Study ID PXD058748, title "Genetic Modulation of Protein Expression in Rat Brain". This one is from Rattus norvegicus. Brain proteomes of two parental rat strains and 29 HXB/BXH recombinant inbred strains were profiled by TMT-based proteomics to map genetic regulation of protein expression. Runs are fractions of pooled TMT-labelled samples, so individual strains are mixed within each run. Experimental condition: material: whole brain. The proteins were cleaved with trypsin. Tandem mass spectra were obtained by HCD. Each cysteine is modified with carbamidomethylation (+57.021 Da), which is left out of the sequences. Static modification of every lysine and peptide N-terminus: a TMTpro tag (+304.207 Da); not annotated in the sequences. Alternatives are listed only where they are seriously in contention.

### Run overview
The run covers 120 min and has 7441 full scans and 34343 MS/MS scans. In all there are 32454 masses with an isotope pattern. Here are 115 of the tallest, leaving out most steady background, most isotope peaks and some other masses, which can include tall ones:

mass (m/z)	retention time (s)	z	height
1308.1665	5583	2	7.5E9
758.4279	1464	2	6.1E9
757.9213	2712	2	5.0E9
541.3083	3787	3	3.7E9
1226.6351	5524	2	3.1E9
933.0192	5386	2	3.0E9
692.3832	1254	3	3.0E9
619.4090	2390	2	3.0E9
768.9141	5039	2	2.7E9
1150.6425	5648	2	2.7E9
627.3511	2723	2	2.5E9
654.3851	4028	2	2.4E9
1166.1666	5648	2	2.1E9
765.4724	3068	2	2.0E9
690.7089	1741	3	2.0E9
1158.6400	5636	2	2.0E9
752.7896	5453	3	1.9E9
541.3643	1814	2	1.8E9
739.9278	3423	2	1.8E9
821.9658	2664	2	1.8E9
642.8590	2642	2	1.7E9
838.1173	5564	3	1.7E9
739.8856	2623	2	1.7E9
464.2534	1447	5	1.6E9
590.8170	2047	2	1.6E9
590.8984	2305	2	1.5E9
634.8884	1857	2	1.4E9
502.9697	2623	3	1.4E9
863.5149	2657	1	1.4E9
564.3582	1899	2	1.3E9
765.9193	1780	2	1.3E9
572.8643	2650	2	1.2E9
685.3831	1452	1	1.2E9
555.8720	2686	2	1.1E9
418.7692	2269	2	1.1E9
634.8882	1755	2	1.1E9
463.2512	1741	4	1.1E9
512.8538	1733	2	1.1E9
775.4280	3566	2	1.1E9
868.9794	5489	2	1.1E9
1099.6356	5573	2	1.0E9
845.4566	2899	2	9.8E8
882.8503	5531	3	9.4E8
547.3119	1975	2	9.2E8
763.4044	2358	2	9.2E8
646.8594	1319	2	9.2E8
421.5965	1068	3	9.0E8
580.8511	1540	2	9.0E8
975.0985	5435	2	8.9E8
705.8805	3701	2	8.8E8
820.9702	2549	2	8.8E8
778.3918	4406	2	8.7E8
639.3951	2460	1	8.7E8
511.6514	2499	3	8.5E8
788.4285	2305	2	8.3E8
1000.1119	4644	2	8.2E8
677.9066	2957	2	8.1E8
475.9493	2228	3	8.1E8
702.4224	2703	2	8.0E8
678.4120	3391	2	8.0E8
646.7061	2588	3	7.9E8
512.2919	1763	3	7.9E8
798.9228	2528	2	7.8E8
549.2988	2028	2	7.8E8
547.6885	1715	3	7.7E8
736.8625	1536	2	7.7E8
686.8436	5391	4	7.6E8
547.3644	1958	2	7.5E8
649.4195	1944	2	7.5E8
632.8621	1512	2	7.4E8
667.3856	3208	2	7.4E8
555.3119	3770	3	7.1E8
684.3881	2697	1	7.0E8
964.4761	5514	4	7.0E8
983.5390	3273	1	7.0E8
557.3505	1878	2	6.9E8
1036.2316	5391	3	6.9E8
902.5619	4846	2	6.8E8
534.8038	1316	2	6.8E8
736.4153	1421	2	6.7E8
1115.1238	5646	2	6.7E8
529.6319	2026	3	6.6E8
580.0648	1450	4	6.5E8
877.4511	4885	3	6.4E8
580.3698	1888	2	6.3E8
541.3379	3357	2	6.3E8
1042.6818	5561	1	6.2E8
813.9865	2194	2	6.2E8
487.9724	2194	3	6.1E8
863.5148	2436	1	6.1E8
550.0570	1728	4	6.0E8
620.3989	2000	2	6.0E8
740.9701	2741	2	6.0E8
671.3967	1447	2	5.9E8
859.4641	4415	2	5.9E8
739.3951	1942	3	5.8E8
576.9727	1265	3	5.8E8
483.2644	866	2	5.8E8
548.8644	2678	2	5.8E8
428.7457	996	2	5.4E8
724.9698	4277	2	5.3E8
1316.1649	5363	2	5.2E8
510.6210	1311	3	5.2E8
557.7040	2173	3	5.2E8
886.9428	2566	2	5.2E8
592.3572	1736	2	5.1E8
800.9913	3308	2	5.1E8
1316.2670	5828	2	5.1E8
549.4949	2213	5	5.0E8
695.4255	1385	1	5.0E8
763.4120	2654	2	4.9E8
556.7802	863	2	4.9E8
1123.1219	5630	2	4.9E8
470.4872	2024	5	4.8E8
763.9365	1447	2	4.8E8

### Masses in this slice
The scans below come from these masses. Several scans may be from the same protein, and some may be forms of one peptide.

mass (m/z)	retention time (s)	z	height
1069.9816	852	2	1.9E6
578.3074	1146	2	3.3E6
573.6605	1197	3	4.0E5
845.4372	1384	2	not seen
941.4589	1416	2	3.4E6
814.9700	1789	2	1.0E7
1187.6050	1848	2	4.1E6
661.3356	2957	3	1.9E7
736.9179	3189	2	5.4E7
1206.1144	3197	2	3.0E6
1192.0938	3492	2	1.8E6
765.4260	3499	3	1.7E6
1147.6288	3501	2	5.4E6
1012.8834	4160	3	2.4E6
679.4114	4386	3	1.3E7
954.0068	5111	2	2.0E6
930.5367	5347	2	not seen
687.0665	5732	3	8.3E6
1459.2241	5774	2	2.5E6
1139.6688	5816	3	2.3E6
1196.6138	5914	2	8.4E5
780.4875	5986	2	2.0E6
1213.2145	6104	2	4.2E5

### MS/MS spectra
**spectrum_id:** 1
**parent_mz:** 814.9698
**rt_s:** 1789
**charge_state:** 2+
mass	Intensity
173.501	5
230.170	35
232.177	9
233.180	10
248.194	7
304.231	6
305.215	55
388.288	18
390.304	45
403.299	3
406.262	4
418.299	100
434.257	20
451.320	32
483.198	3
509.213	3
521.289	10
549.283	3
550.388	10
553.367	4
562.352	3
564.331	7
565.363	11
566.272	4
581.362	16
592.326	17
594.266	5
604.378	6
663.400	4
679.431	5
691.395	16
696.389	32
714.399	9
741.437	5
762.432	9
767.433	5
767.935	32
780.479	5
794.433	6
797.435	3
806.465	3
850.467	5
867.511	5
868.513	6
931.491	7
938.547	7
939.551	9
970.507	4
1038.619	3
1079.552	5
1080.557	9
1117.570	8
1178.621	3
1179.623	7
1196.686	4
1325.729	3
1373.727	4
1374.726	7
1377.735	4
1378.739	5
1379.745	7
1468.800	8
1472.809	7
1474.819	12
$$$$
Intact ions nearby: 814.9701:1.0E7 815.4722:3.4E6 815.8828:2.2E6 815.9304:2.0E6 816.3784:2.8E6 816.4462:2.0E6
Rank 1: ESAVASTEVK (confidence 99%)
Source protein: Histone deacetylase 4 (Hdac4, Q99P99)
Assignments: 305.215 is tag ion; 451.320 is y1; 434.257 is b1; 592.326 is b3; 691.395 is b4; 521.289 is b2; 550.388 is y2; 762.432 is b5; 938.547 is y6; 564.331 is a3; 867.511 is y5; 780.479 is y4; 679.431 is y3; 1079.552 is b8; 406.262 is a1; 663.400 is a4; 806.465 is parent-NH3²⁺; 1178.621 is b9

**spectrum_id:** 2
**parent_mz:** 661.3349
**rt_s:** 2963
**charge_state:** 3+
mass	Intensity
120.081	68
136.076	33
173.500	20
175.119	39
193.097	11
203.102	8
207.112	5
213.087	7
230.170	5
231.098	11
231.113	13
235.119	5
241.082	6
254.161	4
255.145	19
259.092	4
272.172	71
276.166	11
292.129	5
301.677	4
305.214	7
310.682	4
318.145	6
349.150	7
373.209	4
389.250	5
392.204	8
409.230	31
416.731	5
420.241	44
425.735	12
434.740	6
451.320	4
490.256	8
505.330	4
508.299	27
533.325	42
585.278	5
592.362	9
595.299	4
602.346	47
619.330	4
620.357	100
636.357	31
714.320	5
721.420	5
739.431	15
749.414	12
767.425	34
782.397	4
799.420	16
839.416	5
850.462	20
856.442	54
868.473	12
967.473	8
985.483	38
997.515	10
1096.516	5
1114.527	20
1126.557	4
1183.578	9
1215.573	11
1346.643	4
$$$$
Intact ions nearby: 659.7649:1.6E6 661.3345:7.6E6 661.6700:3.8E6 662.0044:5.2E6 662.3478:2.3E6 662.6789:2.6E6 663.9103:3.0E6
Rank 1: DLSFTEEGYQVHPR (confidence 99%)
Source protein: Glutamate receptor ionotropic, NMDA 2A (Grin2a, Q00959)
Assignments: 620.357 is b3; 272.172 is y2; 120.081 is imm. F; 856.442 is y7; 602.346 is b3-H2O; 420.241 is b1; 533.325 is b2; 175.119 is y1; 985.483 is y8; 767.425 is b4; 136.076 is imm. Y; 636.357 is y5; 409.230 is y3; 508.299 is y4; 850.462 is b5-H2O; 1114.527 is y9; 255.145 is y2-NH3; 799.420 is y6; 739.431 is a4; 749.414 is b4-H2O; 868.473 is b5; 231.098 is int TE; 1215.573 is y10; 997.515 is b6; 592.362 is a3; 1183.578 is b8; 392.204 is y3-NH3; 203.102 is int TE-CO; 967.473 is y8-H2O; 305.214 is tag ion; 213.087 is int TE-H2O; 349.150 is int GYQ; 241.082 is int EE-H2O; 1096.516 is y9-H2O; 292.129 is int YQ; 839.416 is y7-NH3; 235.119 is int HP; 505.330 is a2; 254.161 is y2-H2O; 259.092 is int EE; 782.397 is y6-NH3; 1126.557 is b7; 1346.643 is b9; 619.330 is y5-NH3

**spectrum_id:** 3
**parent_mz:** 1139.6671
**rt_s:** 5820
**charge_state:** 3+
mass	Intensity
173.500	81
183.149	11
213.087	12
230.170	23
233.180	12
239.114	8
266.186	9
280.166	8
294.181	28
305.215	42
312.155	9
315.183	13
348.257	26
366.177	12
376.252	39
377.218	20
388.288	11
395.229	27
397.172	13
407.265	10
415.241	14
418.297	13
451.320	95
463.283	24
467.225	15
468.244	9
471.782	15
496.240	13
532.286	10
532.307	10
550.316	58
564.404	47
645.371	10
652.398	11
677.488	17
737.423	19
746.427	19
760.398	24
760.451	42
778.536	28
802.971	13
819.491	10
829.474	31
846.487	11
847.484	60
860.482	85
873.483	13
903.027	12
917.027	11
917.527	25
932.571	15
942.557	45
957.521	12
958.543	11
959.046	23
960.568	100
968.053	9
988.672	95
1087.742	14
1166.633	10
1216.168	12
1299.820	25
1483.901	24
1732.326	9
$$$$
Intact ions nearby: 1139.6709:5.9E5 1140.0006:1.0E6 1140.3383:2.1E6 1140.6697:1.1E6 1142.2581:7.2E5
Rank 1: ASSPISLPPVTHLDLTPSPDVPLTILK (confidence 99%)
Source protein: Legumain (Lgmn, Q9R0J8)
Assignments: 960.568 is b7; 451.320 is y1; 988.672 is y6; 860.482 is b14²⁺; 847.484 is b6; 550.316 is b3; 564.404 is y2; 942.557 is b7-H2O; 305.215 is tag ion; 760.451 is b5; 376.252 is b1; 829.474 is b6-H2O; 778.536 is y4; 294.181 is int PPV; 395.229 is int SLPP; 348.257 is a1; 1299.820 is y9; 463.283 is b2; 1483.901 is y11; 959.046 is b16-H2O²⁺ M+1; 737.423 is b12-H2O²⁺; 746.427 is b12²⁺; 677.488 is y3; 467.225 is int THLD; 932.571 is a7; 1087.742 is y7; 802.971 is b13²⁺; 397.172 is int PSPD; 496.240 is int PSPDV; 366.177 is int HLD; 213.087 is int PD; 917.027 is b15²⁺; 958.543 is b16-H2O²⁺; 645.371 is int PPVTHL; 532.286 is int PPVTH; 407.265 is int LPPV; 532.307 is b3-H2O; 819.491 is a6; 312.155 is int PDV; 239.114 is int TH

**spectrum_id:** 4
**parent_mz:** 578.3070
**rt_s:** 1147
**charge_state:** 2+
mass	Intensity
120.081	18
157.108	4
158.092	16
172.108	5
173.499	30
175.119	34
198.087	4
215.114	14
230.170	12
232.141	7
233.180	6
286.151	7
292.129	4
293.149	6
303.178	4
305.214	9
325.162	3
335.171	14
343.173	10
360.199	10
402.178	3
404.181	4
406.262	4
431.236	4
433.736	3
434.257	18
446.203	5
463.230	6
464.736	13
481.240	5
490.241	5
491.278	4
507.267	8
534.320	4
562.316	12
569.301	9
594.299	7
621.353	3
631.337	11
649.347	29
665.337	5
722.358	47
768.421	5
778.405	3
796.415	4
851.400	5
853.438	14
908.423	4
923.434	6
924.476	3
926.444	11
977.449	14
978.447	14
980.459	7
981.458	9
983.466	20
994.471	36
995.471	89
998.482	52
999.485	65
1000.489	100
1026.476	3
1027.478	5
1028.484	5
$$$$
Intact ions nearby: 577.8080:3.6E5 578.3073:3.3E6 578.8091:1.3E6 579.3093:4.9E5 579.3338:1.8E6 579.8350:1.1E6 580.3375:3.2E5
Rank 1: EGASFGAGR (confidence 99%)
Source protein: Synaptogyrin 3 (Syngr3, D4ABK1)
Assignments: 722.358 is y8; 175.119 is y1; 649.347 is b4; 434.257 is b1; 120.081 is imm. F; 158.092 is y1-NH3; 215.114 is y2-NH3; 853.438 is b6; 562.316 is b3; 631.337 is b4-H2O; 343.173 is y4-NH3; 360.199 is y4; 305.214 is tag ion; 569.301 is parent-H2O²⁺; 507.267 is y5; 232.141 is y2; 286.151 is y3-NH3; 594.299 is y6; 768.421 is a5; 490.241 is y5-NH3; 665.337 is y7; 303.178 is y3; 796.415 is b5; 534.320 is a3; 406.262 is a1; 292.129 is int SFG; 157.108 is y1-H2O; 491.278 is b2; 924.476 is b7; 621.353 is a4; 778.405 is b5-H2O

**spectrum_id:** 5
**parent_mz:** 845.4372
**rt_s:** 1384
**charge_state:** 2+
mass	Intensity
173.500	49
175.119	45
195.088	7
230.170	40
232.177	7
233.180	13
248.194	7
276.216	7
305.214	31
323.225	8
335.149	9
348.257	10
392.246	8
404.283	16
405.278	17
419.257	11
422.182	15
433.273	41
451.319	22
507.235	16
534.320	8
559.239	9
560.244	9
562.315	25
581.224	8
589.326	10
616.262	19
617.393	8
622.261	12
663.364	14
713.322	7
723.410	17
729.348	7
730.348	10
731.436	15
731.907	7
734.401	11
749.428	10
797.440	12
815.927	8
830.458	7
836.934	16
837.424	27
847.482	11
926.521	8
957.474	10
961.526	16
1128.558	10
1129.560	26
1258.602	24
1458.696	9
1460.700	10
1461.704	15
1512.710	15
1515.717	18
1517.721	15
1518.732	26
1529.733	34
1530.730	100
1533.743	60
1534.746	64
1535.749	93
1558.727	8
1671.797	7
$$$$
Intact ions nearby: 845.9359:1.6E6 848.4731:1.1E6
Rank 1: QETAINIGHSCR (confidence 99%)
Source protein: Phospholipid-transporting ATPase (Atp8a1, A6JDA0)
Assignments: 175.119 is y1; 433.273 is b1; 305.214 is tag ion; 562.315 is b2; 616.262 is y5; 405.278 is a1; 961.526 is b6; 422.182 is y3; 663.364 is b3; 847.482 is b5; 734.401 is b4; 1128.558 is y10; 335.149 is y2; 559.239 is y4; 534.320 is a2; 830.458 is b5-NH3; 729.348 is y6

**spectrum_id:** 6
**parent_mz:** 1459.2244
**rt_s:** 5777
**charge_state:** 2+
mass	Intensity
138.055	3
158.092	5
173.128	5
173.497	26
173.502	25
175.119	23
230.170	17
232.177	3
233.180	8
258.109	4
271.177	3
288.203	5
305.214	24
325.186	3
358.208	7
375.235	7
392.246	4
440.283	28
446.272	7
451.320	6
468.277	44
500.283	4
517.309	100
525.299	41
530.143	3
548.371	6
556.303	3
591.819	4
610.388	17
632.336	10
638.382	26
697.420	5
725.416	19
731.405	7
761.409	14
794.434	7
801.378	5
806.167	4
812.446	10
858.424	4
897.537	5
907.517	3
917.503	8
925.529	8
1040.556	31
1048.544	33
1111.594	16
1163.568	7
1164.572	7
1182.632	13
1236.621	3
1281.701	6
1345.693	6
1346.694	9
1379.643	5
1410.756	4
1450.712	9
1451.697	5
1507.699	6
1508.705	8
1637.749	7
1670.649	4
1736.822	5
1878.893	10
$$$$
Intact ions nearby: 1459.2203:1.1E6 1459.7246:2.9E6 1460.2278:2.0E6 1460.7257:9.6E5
Rank 1: YGISSLDAAVEGASEDMSVVDAASLR (confidence 99%)
Source protein: Mitochondrial fission factor (Mff, A0A0G2K2M2)
Assignments: 517.309 is y5; 468.277 is b1; 525.299 is b2; 1048.544 is y10; 1040.556 is b7; 440.283 is a1; 638.382 is b3; 305.214 is tag ion; 175.119 is y1; 725.416 is b4; 610.388 is a3; 1111.594 is b8; 1182.632 is b9; 812.446 is b5; 632.336 is y6; 1508.705 is y15 M+1; 917.503 is y9; 925.529 is b6; 794.434 is b5-H2O; 731.405 is y7; 358.208 is y3-NH3; 1164.572 is y11 M+1; 1163.568 is y11; 446.272 is y4; 375.235 is y3; 1281.701 is b10; 1507.699 is y15; 1379.643 is y13; 288.203 is y2; 897.537 is a6; 697.420 is a4; 158.092 is y1-NH3; 500.283 is y5-NH3; 258.109 is int DAA; 271.177 is y2-NH3; 907.517 is b6-H2O

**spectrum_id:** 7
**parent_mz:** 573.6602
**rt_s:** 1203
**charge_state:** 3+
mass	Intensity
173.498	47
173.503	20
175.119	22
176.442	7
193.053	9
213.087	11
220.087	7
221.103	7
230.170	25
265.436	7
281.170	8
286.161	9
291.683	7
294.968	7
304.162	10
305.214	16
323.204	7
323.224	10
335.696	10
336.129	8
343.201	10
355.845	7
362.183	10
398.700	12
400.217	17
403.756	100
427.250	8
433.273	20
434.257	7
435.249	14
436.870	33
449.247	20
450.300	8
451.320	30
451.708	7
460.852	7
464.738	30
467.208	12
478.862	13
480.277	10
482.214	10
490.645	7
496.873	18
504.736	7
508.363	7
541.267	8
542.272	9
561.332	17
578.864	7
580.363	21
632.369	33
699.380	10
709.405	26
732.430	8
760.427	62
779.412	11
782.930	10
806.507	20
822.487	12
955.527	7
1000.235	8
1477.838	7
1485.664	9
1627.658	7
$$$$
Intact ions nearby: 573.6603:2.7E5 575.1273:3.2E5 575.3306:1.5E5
Rank 1: QQAQHLEEK (confidence 99%)
Source protein: A-kinase anchor protein 13 (Akap13, F1M3G7)
Assignments: 760.427 is b4; 632.369 is b3; 451.320 is y1; 709.405 is y3; 580.363 is y2; 433.273 is b1; 449.247 is b5²⁺; 561.332 is b2; 305.214 is tag ion; 822.487 is y4; 480.277 is y5²⁺; 732.430 is a4

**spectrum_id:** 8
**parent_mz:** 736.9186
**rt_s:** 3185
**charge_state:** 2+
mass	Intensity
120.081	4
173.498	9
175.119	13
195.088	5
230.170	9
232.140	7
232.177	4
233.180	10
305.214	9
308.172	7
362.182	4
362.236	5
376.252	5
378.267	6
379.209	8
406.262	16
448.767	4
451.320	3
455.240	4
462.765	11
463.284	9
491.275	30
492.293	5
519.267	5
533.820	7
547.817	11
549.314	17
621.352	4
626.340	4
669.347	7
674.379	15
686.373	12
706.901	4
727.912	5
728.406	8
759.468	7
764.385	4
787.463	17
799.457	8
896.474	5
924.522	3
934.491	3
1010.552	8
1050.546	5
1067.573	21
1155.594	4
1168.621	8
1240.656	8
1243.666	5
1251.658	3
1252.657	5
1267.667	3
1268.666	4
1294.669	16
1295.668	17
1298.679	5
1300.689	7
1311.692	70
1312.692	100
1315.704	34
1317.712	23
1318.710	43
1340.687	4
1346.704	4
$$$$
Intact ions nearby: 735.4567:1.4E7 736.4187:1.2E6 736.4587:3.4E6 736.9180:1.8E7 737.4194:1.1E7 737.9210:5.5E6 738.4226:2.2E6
Rank 1: TGPNLHGLFGR (confidence 99%)
Source protein: Cytochrome c, somatic (Cycs, P62898)
Assignments: 491.275 is b7²⁺; 1067.573 is y10; 549.314 is y5; 787.463 is b5; 406.262 is b1; 674.379 is b4; 175.119 is y1; 686.373 is y6; 462.765 is b6²⁺; 547.817 is b8²⁺; 305.214 is tag ion; 463.284 is b2; 379.209 is y3; 1010.552 is y9; 799.457 is y7; 728.406 is parent-NH3²⁺; 308.172 is int LHG; 669.347 is y6-NH3; 759.468 is a5; 232.140 is y2; 378.267 is a1; 896.474 is y8-NH3; 492.293 is y4; 1050.546 is y10-NH3; 727.912 is parent-H2O²⁺; 519.267 is int PNLHG; 120.081 is imm. F; 362.182 is y3-NH3; 455.240 is int HGLF; 621.352 is b9²⁺; 924.522 is b6

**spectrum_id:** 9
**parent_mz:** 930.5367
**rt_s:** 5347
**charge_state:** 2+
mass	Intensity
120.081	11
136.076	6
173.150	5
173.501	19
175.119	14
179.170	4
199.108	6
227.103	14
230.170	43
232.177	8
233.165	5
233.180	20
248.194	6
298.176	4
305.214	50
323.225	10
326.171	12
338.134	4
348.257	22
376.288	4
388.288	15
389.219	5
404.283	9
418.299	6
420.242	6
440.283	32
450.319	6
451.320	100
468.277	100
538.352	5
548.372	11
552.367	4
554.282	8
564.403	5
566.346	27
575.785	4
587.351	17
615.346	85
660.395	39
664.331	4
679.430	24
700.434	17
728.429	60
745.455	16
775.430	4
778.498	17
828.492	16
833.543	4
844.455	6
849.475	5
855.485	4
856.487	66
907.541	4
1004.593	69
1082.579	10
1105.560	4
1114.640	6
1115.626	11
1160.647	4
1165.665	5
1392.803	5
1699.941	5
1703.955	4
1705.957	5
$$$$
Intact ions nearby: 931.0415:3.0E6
Rank 1: YFLQPEVLDK (confidence 99%)
Source protein: Neutral cholesterol ester hydrolase 1 (Nceh1, B2GV54)
Assignments: 468.277 is b1; 451.320 is y1; 615.346 is b2; 1004.593 is y6; 856.487 is b4; 728.429 is b3; 305.214 is tag ion; 440.283 is a1; 566.346 is y2; 679.430 is y3; 778.498 is y4; 587.351 is a2; 700.434 is a3; 828.492 is a4; 227.103 is int PE; 326.171 is int PEV; 120.081 is imm. F; 1115.626 is y7-NH3; 1082.579 is b6; 554.282 is int PEVLD; 136.076 is imm. Y; 199.108 is int PE-CO; 1114.640 is y7-H2O; 1392.803 is y9; 389.219 is int FLQ; 907.541 is y5

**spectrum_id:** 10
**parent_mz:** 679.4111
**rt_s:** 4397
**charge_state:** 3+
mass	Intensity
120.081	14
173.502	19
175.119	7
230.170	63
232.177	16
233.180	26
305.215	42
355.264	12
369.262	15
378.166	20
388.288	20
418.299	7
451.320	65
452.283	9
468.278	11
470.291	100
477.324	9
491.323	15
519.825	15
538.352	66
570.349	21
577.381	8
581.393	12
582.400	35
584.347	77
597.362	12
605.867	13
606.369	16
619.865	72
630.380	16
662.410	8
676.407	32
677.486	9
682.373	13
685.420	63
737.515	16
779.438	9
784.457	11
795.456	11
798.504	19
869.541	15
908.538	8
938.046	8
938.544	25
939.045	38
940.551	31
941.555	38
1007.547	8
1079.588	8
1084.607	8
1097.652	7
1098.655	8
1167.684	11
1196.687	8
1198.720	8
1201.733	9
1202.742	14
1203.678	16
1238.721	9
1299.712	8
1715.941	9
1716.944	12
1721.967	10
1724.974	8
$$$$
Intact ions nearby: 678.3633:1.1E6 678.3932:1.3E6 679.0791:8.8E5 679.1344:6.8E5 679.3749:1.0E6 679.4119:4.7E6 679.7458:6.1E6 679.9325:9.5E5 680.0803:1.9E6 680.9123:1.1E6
Rank 1: KSDVEAIFSK (confidence 99%)
Source protein: Heterogeneous nuclear ribonucleoprotein C (Hnrnpc, G3V9R8)
Assignments: 470.291 is b3²⁺; 584.347 is b5²⁺; 619.865 is b6²⁺; 538.352 is y2; 451.320 is y1; 685.420 is y3; 305.215 is tag ion; 676.407 is b7²⁺; 798.504 is y4; 737.515 is b1; 369.262 is b1²⁺; 869.541 is y5; 519.825 is b4²⁺; 120.081 is imm. F; 1167.684 is b5; 784.457 is b9-H2O²⁺; 1238.721 is b6; 1098.655 is y7 M+1; 1299.712 is y9; 1097.652 is y7

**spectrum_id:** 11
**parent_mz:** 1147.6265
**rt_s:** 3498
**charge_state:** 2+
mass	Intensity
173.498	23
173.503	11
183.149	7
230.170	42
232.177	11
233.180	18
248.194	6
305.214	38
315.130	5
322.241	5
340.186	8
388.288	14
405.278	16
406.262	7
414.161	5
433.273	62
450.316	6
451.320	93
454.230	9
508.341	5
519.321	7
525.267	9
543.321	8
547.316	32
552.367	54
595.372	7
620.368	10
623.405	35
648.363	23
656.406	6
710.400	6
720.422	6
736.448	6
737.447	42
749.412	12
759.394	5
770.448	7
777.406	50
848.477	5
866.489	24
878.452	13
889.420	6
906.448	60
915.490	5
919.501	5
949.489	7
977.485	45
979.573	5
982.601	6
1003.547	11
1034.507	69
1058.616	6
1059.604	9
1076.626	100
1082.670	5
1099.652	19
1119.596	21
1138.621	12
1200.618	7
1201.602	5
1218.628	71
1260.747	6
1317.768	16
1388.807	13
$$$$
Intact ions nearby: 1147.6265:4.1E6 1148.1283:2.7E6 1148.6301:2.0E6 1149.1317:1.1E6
Rank 1: QNTEEAGLAPLENATK (confidence 99%)
Source protein: CDC16 cell division cycle 16 homolog (S. cerevisiae) (Cdc16, Q4V884)
Assignments: 1076.626 is y7; 451.320 is y1; 1218.628 is b9; 1034.507 is b7; 433.273 is b1; 906.448 is b5; 552.367 is y2; 777.406 is b4; 977.485 is b6; 737.447 is y4; 305.214 is tag ion; 623.405 is y3; 547.316 is b2; 866.489 is y5; 648.363 is b3; 1317.768 is y10; 405.278 is a1; 878.452 is a5; 1388.807 is y11; 1138.621 is parent-H2O²⁺; 749.412 is a4; 620.368 is a3; 1059.604 is y7-NH3; 525.267 is int PLENA; 454.230 is int PLEN; 340.186 is int PLE; 949.489 is a6; 1200.618 is b9-H2O; 519.321 is a2; 720.422 is y4-NH3; 889.420 is b5-NH3; 1058.616 is y7-H2O; 1260.747 is y9; 1201.602 is b9-NH3; 759.394 is b4-H2O; 315.130 is int ENA; 848.477 is y5-H2O; 979.573 is y6

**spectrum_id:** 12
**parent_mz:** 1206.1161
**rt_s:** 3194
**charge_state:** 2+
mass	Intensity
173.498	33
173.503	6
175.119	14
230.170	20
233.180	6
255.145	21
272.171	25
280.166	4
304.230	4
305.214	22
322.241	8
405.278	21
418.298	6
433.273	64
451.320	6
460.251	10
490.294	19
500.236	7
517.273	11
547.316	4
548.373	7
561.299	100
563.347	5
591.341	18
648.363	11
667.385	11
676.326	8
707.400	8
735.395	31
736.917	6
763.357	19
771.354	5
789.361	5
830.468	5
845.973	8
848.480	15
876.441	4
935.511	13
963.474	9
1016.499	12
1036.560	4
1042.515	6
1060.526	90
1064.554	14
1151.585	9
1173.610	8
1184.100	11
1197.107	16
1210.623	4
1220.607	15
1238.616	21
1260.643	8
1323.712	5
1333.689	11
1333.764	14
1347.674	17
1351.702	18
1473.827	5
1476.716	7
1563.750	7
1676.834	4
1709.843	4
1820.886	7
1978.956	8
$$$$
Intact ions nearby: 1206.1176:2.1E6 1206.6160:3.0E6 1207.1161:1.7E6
Rank 1: QGTGSLSESSIPSISDTSTPR (confidence 99%)
Source protein: Voltage-dependent R-type calcium channel subunit alpha-1E (Cacna1e, Q07652)
Assignments: 561.299 is y5; 1060.526 is y10; 433.273 is b1; 735.395 is b5; 272.171 is y2; 305.214 is tag ion; 255.145 is y2-NH3; 405.278 is a1; 1238.616 is b10; 763.357 is y7; 490.294 is b2; 591.341 is b3; 1351.702 is b11; 1347.674 is y13; 1197.107 is parent-H2O²⁺; 1220.607 is b10-H2O; 848.480 is b6; 1064.554 is b8; 175.119 is y1; 935.511 is b7; 1333.689 is b11-H2O; 648.363 is b4; 460.251 is y4; 963.474 is y9; 1151.585 is b9; 1173.610 is y11; 707.400 is a5; 1260.643 is y12; 1978.956 is y20; 676.326 is y6; 500.236 is int PSISD; 1820.886 is y18; 1476.716 is y14; 1563.750 is y15; 1042.515 is y10-H2O; 563.347 is a3; 1323.712 is a11; 830.468 is b6-H2O; 1210.623 is a10; 876.441 is y8; 1676.834 is y16; 1036.560 is a8

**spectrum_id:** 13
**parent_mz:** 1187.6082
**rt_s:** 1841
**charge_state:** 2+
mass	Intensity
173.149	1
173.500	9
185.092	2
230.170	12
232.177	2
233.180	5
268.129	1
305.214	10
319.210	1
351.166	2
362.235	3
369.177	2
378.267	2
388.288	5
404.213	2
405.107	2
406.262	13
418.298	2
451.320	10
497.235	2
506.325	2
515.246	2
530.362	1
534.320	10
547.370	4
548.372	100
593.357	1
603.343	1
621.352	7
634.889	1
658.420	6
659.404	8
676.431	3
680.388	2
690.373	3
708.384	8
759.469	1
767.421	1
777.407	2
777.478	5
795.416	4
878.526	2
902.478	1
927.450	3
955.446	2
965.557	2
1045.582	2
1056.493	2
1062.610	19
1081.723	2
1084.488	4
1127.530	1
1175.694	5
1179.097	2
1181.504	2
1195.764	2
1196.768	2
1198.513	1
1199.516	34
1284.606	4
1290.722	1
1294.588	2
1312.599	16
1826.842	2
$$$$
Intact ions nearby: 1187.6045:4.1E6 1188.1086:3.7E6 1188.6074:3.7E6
Rank 1: TQSSSCEDLPSTTQPK (confidence 99%)
Source protein: Calcium/calmodulin dependent serine protein kinase (Cask, A0A8I6APQ1)
Assignments: 548.372 is y2; 1199.516 is b8; 1062.610 is y7; 1312.599 is b9; 406.262 is b1; 534.320 is b2; 451.320 is y1; 305.214 is tag ion; 708.384 is b4; 659.404 is y3-NH3; 621.352 is b3; 658.420 is y3-H2O; 1175.694 is y8; 777.478 is y4; 795.416 is b5; 1084.488 is b7; 1284.606 is a9; 927.450 is a6; 690.373 is b4-H2O; 676.431 is y3; 878.526 is y5; 680.388 is a4; 955.446 is b6; 378.267 is a1; 1181.504 is b8-H2O; 1294.588 is b9-H2O; 515.246 is int PSTTQ; 506.325 is a2; 777.407 is b5-H2O; 1826.842 is b14; 185.092 is int PS; 965.557 is y6; 1045.582 is y7-NH3; 1179.097 is parent-NH3²⁺; 405.107 is int CED; 1056.493 is a7; 767.421 is a5; 759.469 is y4-H2O; 593.357 is a3; 530.362 is y2-H2O; 1290.722 is y9; 603.343 is b3-H2O

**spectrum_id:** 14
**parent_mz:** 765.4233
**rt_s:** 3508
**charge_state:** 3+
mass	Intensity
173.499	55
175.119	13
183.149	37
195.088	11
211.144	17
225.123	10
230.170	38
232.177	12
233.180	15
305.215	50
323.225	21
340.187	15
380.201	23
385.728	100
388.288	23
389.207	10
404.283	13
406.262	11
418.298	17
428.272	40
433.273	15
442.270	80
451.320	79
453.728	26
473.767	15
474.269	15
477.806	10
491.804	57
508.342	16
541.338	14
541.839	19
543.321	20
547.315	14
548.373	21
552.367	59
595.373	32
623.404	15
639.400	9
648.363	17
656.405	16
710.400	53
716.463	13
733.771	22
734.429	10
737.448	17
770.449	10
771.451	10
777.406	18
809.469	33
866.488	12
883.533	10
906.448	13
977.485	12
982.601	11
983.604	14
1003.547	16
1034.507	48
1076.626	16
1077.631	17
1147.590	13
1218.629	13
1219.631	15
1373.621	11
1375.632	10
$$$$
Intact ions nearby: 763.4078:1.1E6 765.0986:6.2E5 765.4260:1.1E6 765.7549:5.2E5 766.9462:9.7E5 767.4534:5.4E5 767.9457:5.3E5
The same neutral mass as scan 11, in a different charge state and at about the same time. The peaks in common include that scan's b7, b9, y1, y2, y3, y4, y5 and y7.
Rank 1: QNTEEAGLAPLENATK (confidence 99%)
Source protein: CDC16 cell division cycle 16 homolog (S. cerevisiae) (Cdc16, Q4V884)
Assignments: 451.320 is y1; 552.367 is y2; 305.215 is tag ion; 1034.507 is b7; 777.406 is b4; 737.448 is y4; 648.363 is b3; 1077.631 is y7 M+1; 1076.626 is y7; 340.187 is int PLE; 433.273 is b1; 623.404 is y3; 1219.631 is b9 M+1; 547.315 is b2; 1147.590 is b8; 1218.629 is b9; 906.448 is b5; 866.488 is y5; 977.485 is b6

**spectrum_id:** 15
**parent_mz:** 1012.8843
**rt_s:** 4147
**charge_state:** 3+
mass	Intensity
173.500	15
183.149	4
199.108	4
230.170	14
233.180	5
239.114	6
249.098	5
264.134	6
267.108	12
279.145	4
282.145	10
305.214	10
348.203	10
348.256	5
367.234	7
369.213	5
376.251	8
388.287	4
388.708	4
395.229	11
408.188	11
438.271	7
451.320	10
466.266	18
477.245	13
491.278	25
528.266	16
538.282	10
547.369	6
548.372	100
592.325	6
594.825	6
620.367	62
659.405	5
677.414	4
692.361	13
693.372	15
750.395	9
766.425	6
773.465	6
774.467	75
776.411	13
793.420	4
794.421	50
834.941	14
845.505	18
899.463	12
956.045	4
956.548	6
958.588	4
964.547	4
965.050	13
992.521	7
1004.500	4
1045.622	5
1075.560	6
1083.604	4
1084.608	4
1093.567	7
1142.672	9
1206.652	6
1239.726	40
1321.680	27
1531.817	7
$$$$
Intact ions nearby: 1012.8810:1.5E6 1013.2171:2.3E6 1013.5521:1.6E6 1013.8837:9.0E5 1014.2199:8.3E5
Rank 1: ADTTTPTTIDPIHEPPSLAPEPK (confidence 99%)
Source protein: Bromodomain containing 4 (Brd4, D3ZGX8)
Assignments: 548.372 is y2; 774.467 is y4; 620.367 is y9²⁺; 794.421 is b5; 1239.726 is y9; 1321.680 is b10; 491.278 is b2; 466.266 is int PPSLA; 845.505 is y5; 528.266 is int PTTID; 693.372 is b4; 834.941 is b13²⁺; 477.245 is int PIHE; 776.411 is b5-H2O; 899.463 is b14²⁺; 267.108 is int HE; 395.229 is int PPSL; 348.203 is int PIH; 451.320 is y1; 305.214 is tag ion; 282.145 is int PPS; 1142.672 is y8; 376.251 is b1; 992.521 is b7; 1531.817 is b12; 1093.567 is b8; 1206.652 is b9; 1075.560 is b8-H2O; 766.425 is a5; 239.114 is int HE-CO; 592.325 is b3; 264.134 is int PPS-H2O; 249.098 is int HE-H2O; 369.213 is int PSLA; 348.256 is a1; 659.405 is y3-H2O; 1045.622 is y7; 958.588 is y6; 199.108 is int TP; 677.414 is y3

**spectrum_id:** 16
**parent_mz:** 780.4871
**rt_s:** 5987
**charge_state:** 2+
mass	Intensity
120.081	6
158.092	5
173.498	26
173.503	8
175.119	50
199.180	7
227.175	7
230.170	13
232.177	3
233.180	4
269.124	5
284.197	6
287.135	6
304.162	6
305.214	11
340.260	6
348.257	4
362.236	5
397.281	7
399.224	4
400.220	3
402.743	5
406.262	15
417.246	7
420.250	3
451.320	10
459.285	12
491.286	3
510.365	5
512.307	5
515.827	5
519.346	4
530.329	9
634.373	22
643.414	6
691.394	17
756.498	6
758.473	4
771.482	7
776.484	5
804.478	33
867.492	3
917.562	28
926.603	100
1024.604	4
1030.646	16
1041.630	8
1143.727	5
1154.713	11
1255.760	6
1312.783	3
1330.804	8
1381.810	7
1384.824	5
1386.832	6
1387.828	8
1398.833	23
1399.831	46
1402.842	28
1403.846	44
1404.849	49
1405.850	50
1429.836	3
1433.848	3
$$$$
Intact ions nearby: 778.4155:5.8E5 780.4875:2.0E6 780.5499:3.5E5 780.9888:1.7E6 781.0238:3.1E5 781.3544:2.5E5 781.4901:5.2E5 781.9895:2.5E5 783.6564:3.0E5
Rank 1: TIDGILLLIER (confidence 99%)
Source protein: Cullin-4B (Cul4b, A6JMK5)
Assignments: 926.603 is y8; 175.119 is y1; 804.478 is b5; 917.562 is b6; 634.373 is b3; 691.394 is b4; 1030.646 is b7; 406.262 is b1; 305.214 is tag ion; 1154.713 is y10; 530.329 is y4; 1041.630 is y9; 199.180 is int IL-CO; 227.175 is int IL; 397.281 is int GILL; 771.482 is parent-H2O²⁺; 417.246 is y3; 643.414 is y5; 284.197 is int GIL; 287.135 is y2-NH3; 340.260 is int ILL; 304.162 is y2; 756.498 is y6; 158.092 is y1-NH3; 776.484 is a5; 1143.727 is b8; 399.224 is int IDGI; 519.346 is b2; 1024.604 is y9-NH3; 400.220 is y3-NH3

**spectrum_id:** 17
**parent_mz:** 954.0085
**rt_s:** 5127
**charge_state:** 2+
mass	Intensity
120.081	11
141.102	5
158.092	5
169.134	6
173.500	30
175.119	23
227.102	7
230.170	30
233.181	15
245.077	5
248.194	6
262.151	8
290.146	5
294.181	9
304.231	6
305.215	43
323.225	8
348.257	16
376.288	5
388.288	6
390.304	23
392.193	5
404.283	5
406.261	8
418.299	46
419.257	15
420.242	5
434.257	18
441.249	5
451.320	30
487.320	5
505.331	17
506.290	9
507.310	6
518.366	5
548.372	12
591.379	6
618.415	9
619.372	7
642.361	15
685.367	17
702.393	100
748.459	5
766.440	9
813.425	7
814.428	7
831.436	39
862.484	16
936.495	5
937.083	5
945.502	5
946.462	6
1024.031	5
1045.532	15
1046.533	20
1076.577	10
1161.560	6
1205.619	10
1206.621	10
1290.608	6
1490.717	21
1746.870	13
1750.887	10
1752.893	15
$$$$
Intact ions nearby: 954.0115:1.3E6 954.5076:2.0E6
Rank 1: ISIEDVDEPPVFSR (confidence 99%)
Source protein: Cadherin 10 (Cdh10, F1LR98)
Assignments: 702.393 is y6; 418.299 is b1; 305.215 is tag ion; 831.436 is y7; 175.119 is y1; 390.304 is a1; 1046.533 is y9 M+1; 505.331 is b2; 685.367 is y6-NH3; 862.484 is b5; 1045.532 is y9; 120.081 is imm. F; 1206.621 is b8 M+1; 1076.577 is b7; 1205.619 is b8; 294.181 is int PPV; 618.415 is b3; 262.151 is y2; 814.428 is y7-H2O M+1; 813.425 is y7-H2O; 227.102 is int EP; 946.462 is y8; 441.249 is int PPVF; 487.320 is b2-H2O; 945.502 is parent-NH3²⁺; 158.092 is y1-NH3; 245.077 is int ED; 392.193 is y3-NH3

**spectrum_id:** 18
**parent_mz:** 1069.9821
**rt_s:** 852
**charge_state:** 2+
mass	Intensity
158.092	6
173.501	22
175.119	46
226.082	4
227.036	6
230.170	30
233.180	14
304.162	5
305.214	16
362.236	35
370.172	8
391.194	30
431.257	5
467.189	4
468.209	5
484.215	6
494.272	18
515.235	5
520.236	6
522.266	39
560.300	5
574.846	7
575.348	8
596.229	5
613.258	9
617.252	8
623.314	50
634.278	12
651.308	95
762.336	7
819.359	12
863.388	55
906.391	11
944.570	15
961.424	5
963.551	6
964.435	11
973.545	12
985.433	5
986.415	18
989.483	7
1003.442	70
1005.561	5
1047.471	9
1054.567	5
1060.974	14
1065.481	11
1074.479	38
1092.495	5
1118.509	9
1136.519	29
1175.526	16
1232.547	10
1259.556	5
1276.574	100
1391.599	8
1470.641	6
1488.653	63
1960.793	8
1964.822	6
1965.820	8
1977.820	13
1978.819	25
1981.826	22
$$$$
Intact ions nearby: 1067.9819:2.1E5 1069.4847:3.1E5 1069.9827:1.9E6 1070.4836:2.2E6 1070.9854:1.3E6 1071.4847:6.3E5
Rank 1: GCEPDTTAPSGQNESER (confidence 99%)
Source protein: Voltage-dependent R-type calcium channel subunit alpha-1E (Cacna1e, Q07652)
Assignments: 1276.574 is y12; 651.308 is b3; 1003.442 is y9; 1488.653 is y14; 863.388 is b5; 623.314 is a3; 175.119 is y1; 522.266 is b2; 1074.479 is y10; 362.236 is b1; 391.194 is y3; 1136.519 is b8; 986.415 is y9-NH3; 494.272 is a2; 305.214 is tag ion; 1175.526 is y11; 1060.974 is parent-H2O²⁺; 819.359 is y7; 634.278 is y5; 906.391 is y8; 964.435 is b6; 1065.481 is b7; 1047.471 is b7-H2O; 613.258 is int PSGQNE; 1118.509 is b8-H2O; 370.172 is int PSGQ; 1391.599 is y13; 617.252 is y5-NH3; 762.336 is y6; 520.236 is y4; 158.092 is y1-NH3; 484.215 is int PSGQN; 1470.641 is y14-H2O; 985.433 is y9-H2O; 304.162 is y2; 1259.556 is y12-NH3

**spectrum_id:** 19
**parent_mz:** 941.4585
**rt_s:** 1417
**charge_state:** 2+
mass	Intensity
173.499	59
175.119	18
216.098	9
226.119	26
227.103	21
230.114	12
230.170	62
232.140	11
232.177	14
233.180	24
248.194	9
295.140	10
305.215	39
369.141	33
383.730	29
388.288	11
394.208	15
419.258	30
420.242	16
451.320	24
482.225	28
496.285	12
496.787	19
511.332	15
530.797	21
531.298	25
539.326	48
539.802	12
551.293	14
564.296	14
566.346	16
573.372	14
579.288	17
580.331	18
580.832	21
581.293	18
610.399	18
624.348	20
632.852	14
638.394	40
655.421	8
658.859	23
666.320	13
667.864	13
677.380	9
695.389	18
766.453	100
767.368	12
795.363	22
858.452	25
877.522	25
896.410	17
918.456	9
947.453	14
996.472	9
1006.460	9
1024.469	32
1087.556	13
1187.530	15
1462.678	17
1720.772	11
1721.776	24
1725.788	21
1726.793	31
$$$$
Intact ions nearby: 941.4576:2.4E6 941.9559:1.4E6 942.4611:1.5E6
Rank 1: DGSLEEGTQNVSEGR (confidence 90%)
Source protein: APC membrane recruitment protein 3 (Amer3, D3ZHS8)
Assignments: 305.215 is tag ion; 175.119 is y1; 1462.678 is y14; 420.242 is b1; 1187.530 is y11-H2O; 947.453 is y9; 564.296 is b3; 232.140 is y2; 677.380 is b4

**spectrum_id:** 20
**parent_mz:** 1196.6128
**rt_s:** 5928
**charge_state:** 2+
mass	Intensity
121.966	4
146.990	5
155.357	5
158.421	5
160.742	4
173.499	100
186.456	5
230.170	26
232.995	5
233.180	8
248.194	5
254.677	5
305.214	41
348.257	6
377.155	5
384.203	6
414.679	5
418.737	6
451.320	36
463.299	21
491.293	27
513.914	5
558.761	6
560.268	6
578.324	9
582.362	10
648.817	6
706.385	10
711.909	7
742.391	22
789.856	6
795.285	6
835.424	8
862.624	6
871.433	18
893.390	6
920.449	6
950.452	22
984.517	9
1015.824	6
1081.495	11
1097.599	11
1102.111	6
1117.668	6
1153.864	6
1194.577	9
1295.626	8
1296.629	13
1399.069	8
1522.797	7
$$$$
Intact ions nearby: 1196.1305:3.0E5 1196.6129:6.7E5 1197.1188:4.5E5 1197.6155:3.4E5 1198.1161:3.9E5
Rank 1: WSQEDMLTLLECMK (confidence 99%)
Source protein: Nucleolar transcription factor 1 (Ubtf, P25977)
Assignments: 305.214 is tag ion; 451.320 is y1; 491.293 is b1; 742.391 is y3; 950.452 is b5; 463.299 is a1; 871.433 is y4; 1296.629 is b8 M+1; 1081.495 is b6; 1097.599 is y6; 706.385 is b3; 582.362 is y2; 1194.577 is b7; 578.324 is b2; 984.517 is y5; 1295.626 is b8; 835.424 is b4

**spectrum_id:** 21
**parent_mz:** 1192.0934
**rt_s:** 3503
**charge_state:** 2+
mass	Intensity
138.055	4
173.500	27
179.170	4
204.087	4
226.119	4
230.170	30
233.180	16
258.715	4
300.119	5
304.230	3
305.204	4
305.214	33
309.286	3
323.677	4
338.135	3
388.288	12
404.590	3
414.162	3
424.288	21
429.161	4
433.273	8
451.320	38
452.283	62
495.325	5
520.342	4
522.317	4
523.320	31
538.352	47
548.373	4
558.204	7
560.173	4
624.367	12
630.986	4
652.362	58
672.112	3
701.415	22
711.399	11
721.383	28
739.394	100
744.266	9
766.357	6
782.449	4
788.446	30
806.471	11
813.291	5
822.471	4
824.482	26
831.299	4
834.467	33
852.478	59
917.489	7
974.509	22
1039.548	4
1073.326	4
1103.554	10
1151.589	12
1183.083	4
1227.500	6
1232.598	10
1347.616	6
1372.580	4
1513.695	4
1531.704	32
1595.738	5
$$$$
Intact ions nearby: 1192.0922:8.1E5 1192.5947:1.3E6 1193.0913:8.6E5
Rank 1: FAESLPSDEEGESYSK (confidence 99%)
Source protein: Proenkephalin-A (Penk, P04094)
Assignments: 739.394 is b4; 452.283 is b1; 852.478 is b5; 652.362 is b3; 538.352 is y2; 451.320 is y1; 305.214 is tag ion; 834.467 is b5-H2O; 1531.704 is y11; 523.320 is b2; 788.446 is y4; 721.383 is b4-H2O; 824.482 is a5; 701.415 is y3; 974.509 is y6; 424.288 is a1; 624.367 is a3; 1151.589 is b8; 711.399 is a4; 1103.554 is y7; 1232.598 is y8; 558.204 is int PSDEE; 917.489 is y5; 766.357 is y11²⁺; 1347.616 is y9; 495.325 is a2; 1595.738 is b12; 300.119 is int PSD; 1513.695 is y11-H2O; 520.342 is y2-H2O; 429.161 is int PSDE; 1183.083 is parent-H2O²⁺; 338.135 is int SYS

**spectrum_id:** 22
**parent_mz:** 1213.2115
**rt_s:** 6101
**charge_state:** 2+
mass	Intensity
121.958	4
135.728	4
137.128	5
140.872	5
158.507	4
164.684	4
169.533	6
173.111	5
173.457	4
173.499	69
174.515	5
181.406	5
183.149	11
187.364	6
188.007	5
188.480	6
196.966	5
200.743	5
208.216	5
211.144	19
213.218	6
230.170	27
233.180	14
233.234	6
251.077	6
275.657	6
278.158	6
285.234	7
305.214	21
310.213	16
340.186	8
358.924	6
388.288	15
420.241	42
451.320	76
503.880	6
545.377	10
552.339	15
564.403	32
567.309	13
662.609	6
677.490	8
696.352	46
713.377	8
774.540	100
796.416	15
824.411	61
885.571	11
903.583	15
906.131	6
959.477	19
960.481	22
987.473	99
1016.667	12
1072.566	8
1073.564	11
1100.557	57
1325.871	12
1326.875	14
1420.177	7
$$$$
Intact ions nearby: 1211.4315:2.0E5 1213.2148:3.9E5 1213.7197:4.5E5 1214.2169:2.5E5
Rank 1: DFEQYLPLVIEPLIK (confidence 99%)
Source protein: Ran-binding protein 6 (Ranbp6, D4A634)
Assignments: 774.540 is y4; 987.473 is b5; 451.320 is y1; 824.411 is b4; 1100.557 is b6; 696.352 is b3; 420.241 is b1; 564.403 is y2; 960.481 is a5 M+1; 305.214 is tag ion; 959.477 is a5; 211.144 is int LP; 310.213 is int PLV; 796.416 is a4; 552.339 is int PLVIE; 903.583 is y5; 1326.875 is y9 M+1; 567.309 is b2; 1325.871 is y9; 1016.667 is y6; 885.571 is y5-H2O; 183.149 is int LP-CO; 1072.566 is a6; 340.186 is int IEP; 677.490 is y3

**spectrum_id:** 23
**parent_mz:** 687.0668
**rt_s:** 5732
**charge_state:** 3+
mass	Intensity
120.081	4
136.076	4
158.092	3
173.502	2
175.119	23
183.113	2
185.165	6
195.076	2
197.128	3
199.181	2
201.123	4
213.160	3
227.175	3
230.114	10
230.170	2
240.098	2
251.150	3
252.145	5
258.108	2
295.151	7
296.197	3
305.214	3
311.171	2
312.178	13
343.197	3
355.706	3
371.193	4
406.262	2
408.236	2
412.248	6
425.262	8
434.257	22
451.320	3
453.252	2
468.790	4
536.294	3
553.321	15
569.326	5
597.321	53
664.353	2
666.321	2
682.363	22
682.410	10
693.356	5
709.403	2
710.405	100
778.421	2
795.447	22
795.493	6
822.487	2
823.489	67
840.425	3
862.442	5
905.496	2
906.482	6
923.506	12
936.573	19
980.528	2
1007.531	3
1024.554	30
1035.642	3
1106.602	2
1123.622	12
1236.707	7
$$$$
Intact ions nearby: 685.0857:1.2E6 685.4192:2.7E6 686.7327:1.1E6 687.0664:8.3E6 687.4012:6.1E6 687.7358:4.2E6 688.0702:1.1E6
Rank 1: EYLILVTQLEQLHR (confidence 99%)
Source protein: Gamma-tubulin complex component (Tubgcp2, A6HXD6)
Assignments: 710.405 is b3; 823.489 is b4; 597.321 is b2; 1024.554 is y8; 175.119 is y1; 682.363 is y5; 795.447 is y6; 434.257 is b1; 936.573 is b5; 553.321 is y4; 312.178 is y2; 923.506 is y7; 1123.622 is y9; 682.410 is a3; 230.114 is int TQ; 425.262 is y3; 295.151 is y2-NH3; 1236.707 is y10; 906.482 is y7-NH3; 795.493 is a4; 185.165 is int LV-CO; 569.326 is a2; 371.193 is int QLE; 201.123 is int VT; 136.076 is imm. Y; 305.214 is tag ion; 1007.531 is y8-NH3; 158.092 is y1-NH3; 536.294 is y4-NH3; 251.150 is int LH; 213.160 is int LV; 1035.642 is b6; 343.197 is int TQL; 227.175 is int LI; 406.262 is a1; 408.236 is y3-NH3; 664.353 is y5-H2O; 778.421 is y6-NH3; 199.181 is int LI-CO; 453.252 is y7-H2O²⁺; 905.496 is y7-H2O; 183.113 is int VT-H2O; 1106.602 is y9-NH3; 258.108 is int EQ; 240.098 is int EQ-H2O

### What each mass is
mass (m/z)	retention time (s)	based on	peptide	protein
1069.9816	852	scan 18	GCEPDTTAPSGQNESER	Cacna1e
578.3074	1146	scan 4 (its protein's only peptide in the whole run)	EGASFGAGR	Syngr3 (rests on one peptide)
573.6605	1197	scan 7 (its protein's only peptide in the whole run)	QQAQHLEEK	Akap13 (rests on one peptide)
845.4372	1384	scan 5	QETAINIGHSCR	Atp8a1
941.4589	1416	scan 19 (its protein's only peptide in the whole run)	DGSLEEGTQNVSEGR	Amer3 (rests on one peptide)
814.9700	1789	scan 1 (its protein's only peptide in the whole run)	ESAVASTEVK	Hdac4 (rests on one peptide)
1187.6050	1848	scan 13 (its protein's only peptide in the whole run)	TQSSSCEDLPSTTQPK	Cask (rests on one peptide)
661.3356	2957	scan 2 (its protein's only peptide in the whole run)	DLSFTEEGYQVHPR	Grin2a (rests on one peptide)
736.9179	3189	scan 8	TGPNLHGLFGR	Cycs
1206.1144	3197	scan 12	QGTGSLSESSIPSISDTSTPR	Cacna1e
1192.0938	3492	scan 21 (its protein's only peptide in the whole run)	FAESLPSDEEGESYSK	Penk (rests on one peptide)
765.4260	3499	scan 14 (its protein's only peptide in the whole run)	QNTEEAGLAPLENATK	Cdc16 (rests on one peptide)
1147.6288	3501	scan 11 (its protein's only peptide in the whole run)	QNTEEAGLAPLENATK	Cdc16 (rests on one peptide)
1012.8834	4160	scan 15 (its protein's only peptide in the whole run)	ADTTTPTTIDPIHEPPSLAPEPK	Brd4 (rests on one peptide)
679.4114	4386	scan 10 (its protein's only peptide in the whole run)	KSDVEAIFSK	Hnrnpc (rests on one peptide)
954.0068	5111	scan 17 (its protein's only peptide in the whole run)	ISIEDVDEPPVFSR	Cdh10 (rests on one peptide)
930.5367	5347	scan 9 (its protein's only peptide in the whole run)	YFLQPEVLDK	Nceh1 (rests on one peptide)
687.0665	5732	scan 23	EYLILVTQLEQLHR	Tubgcp2
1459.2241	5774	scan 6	YGISSLDAAVEGASEDMSVVDAASLR	Mff
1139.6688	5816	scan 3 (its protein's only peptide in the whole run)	ASSPISLPPVTHLDLTPSPDVPLTILK	Lgmn (rests on one peptide)
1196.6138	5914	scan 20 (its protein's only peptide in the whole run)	WSQEDMLTLLECMK	Ubtf (rests on one peptide)
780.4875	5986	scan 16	TIDGILLLIER	Cul4b
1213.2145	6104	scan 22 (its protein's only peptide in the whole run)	DFEQYLPLVIEPLIK	Ranbp6 (rests on one peptide)

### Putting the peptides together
- Scans 12 and 18: 2 peptides of Voltage-dependent R-type calcium channel subunit alpha-1E (Cacna1e, Q07652). These scans cover residues 1629-1645 and 2042-2062 of its 2222 residues.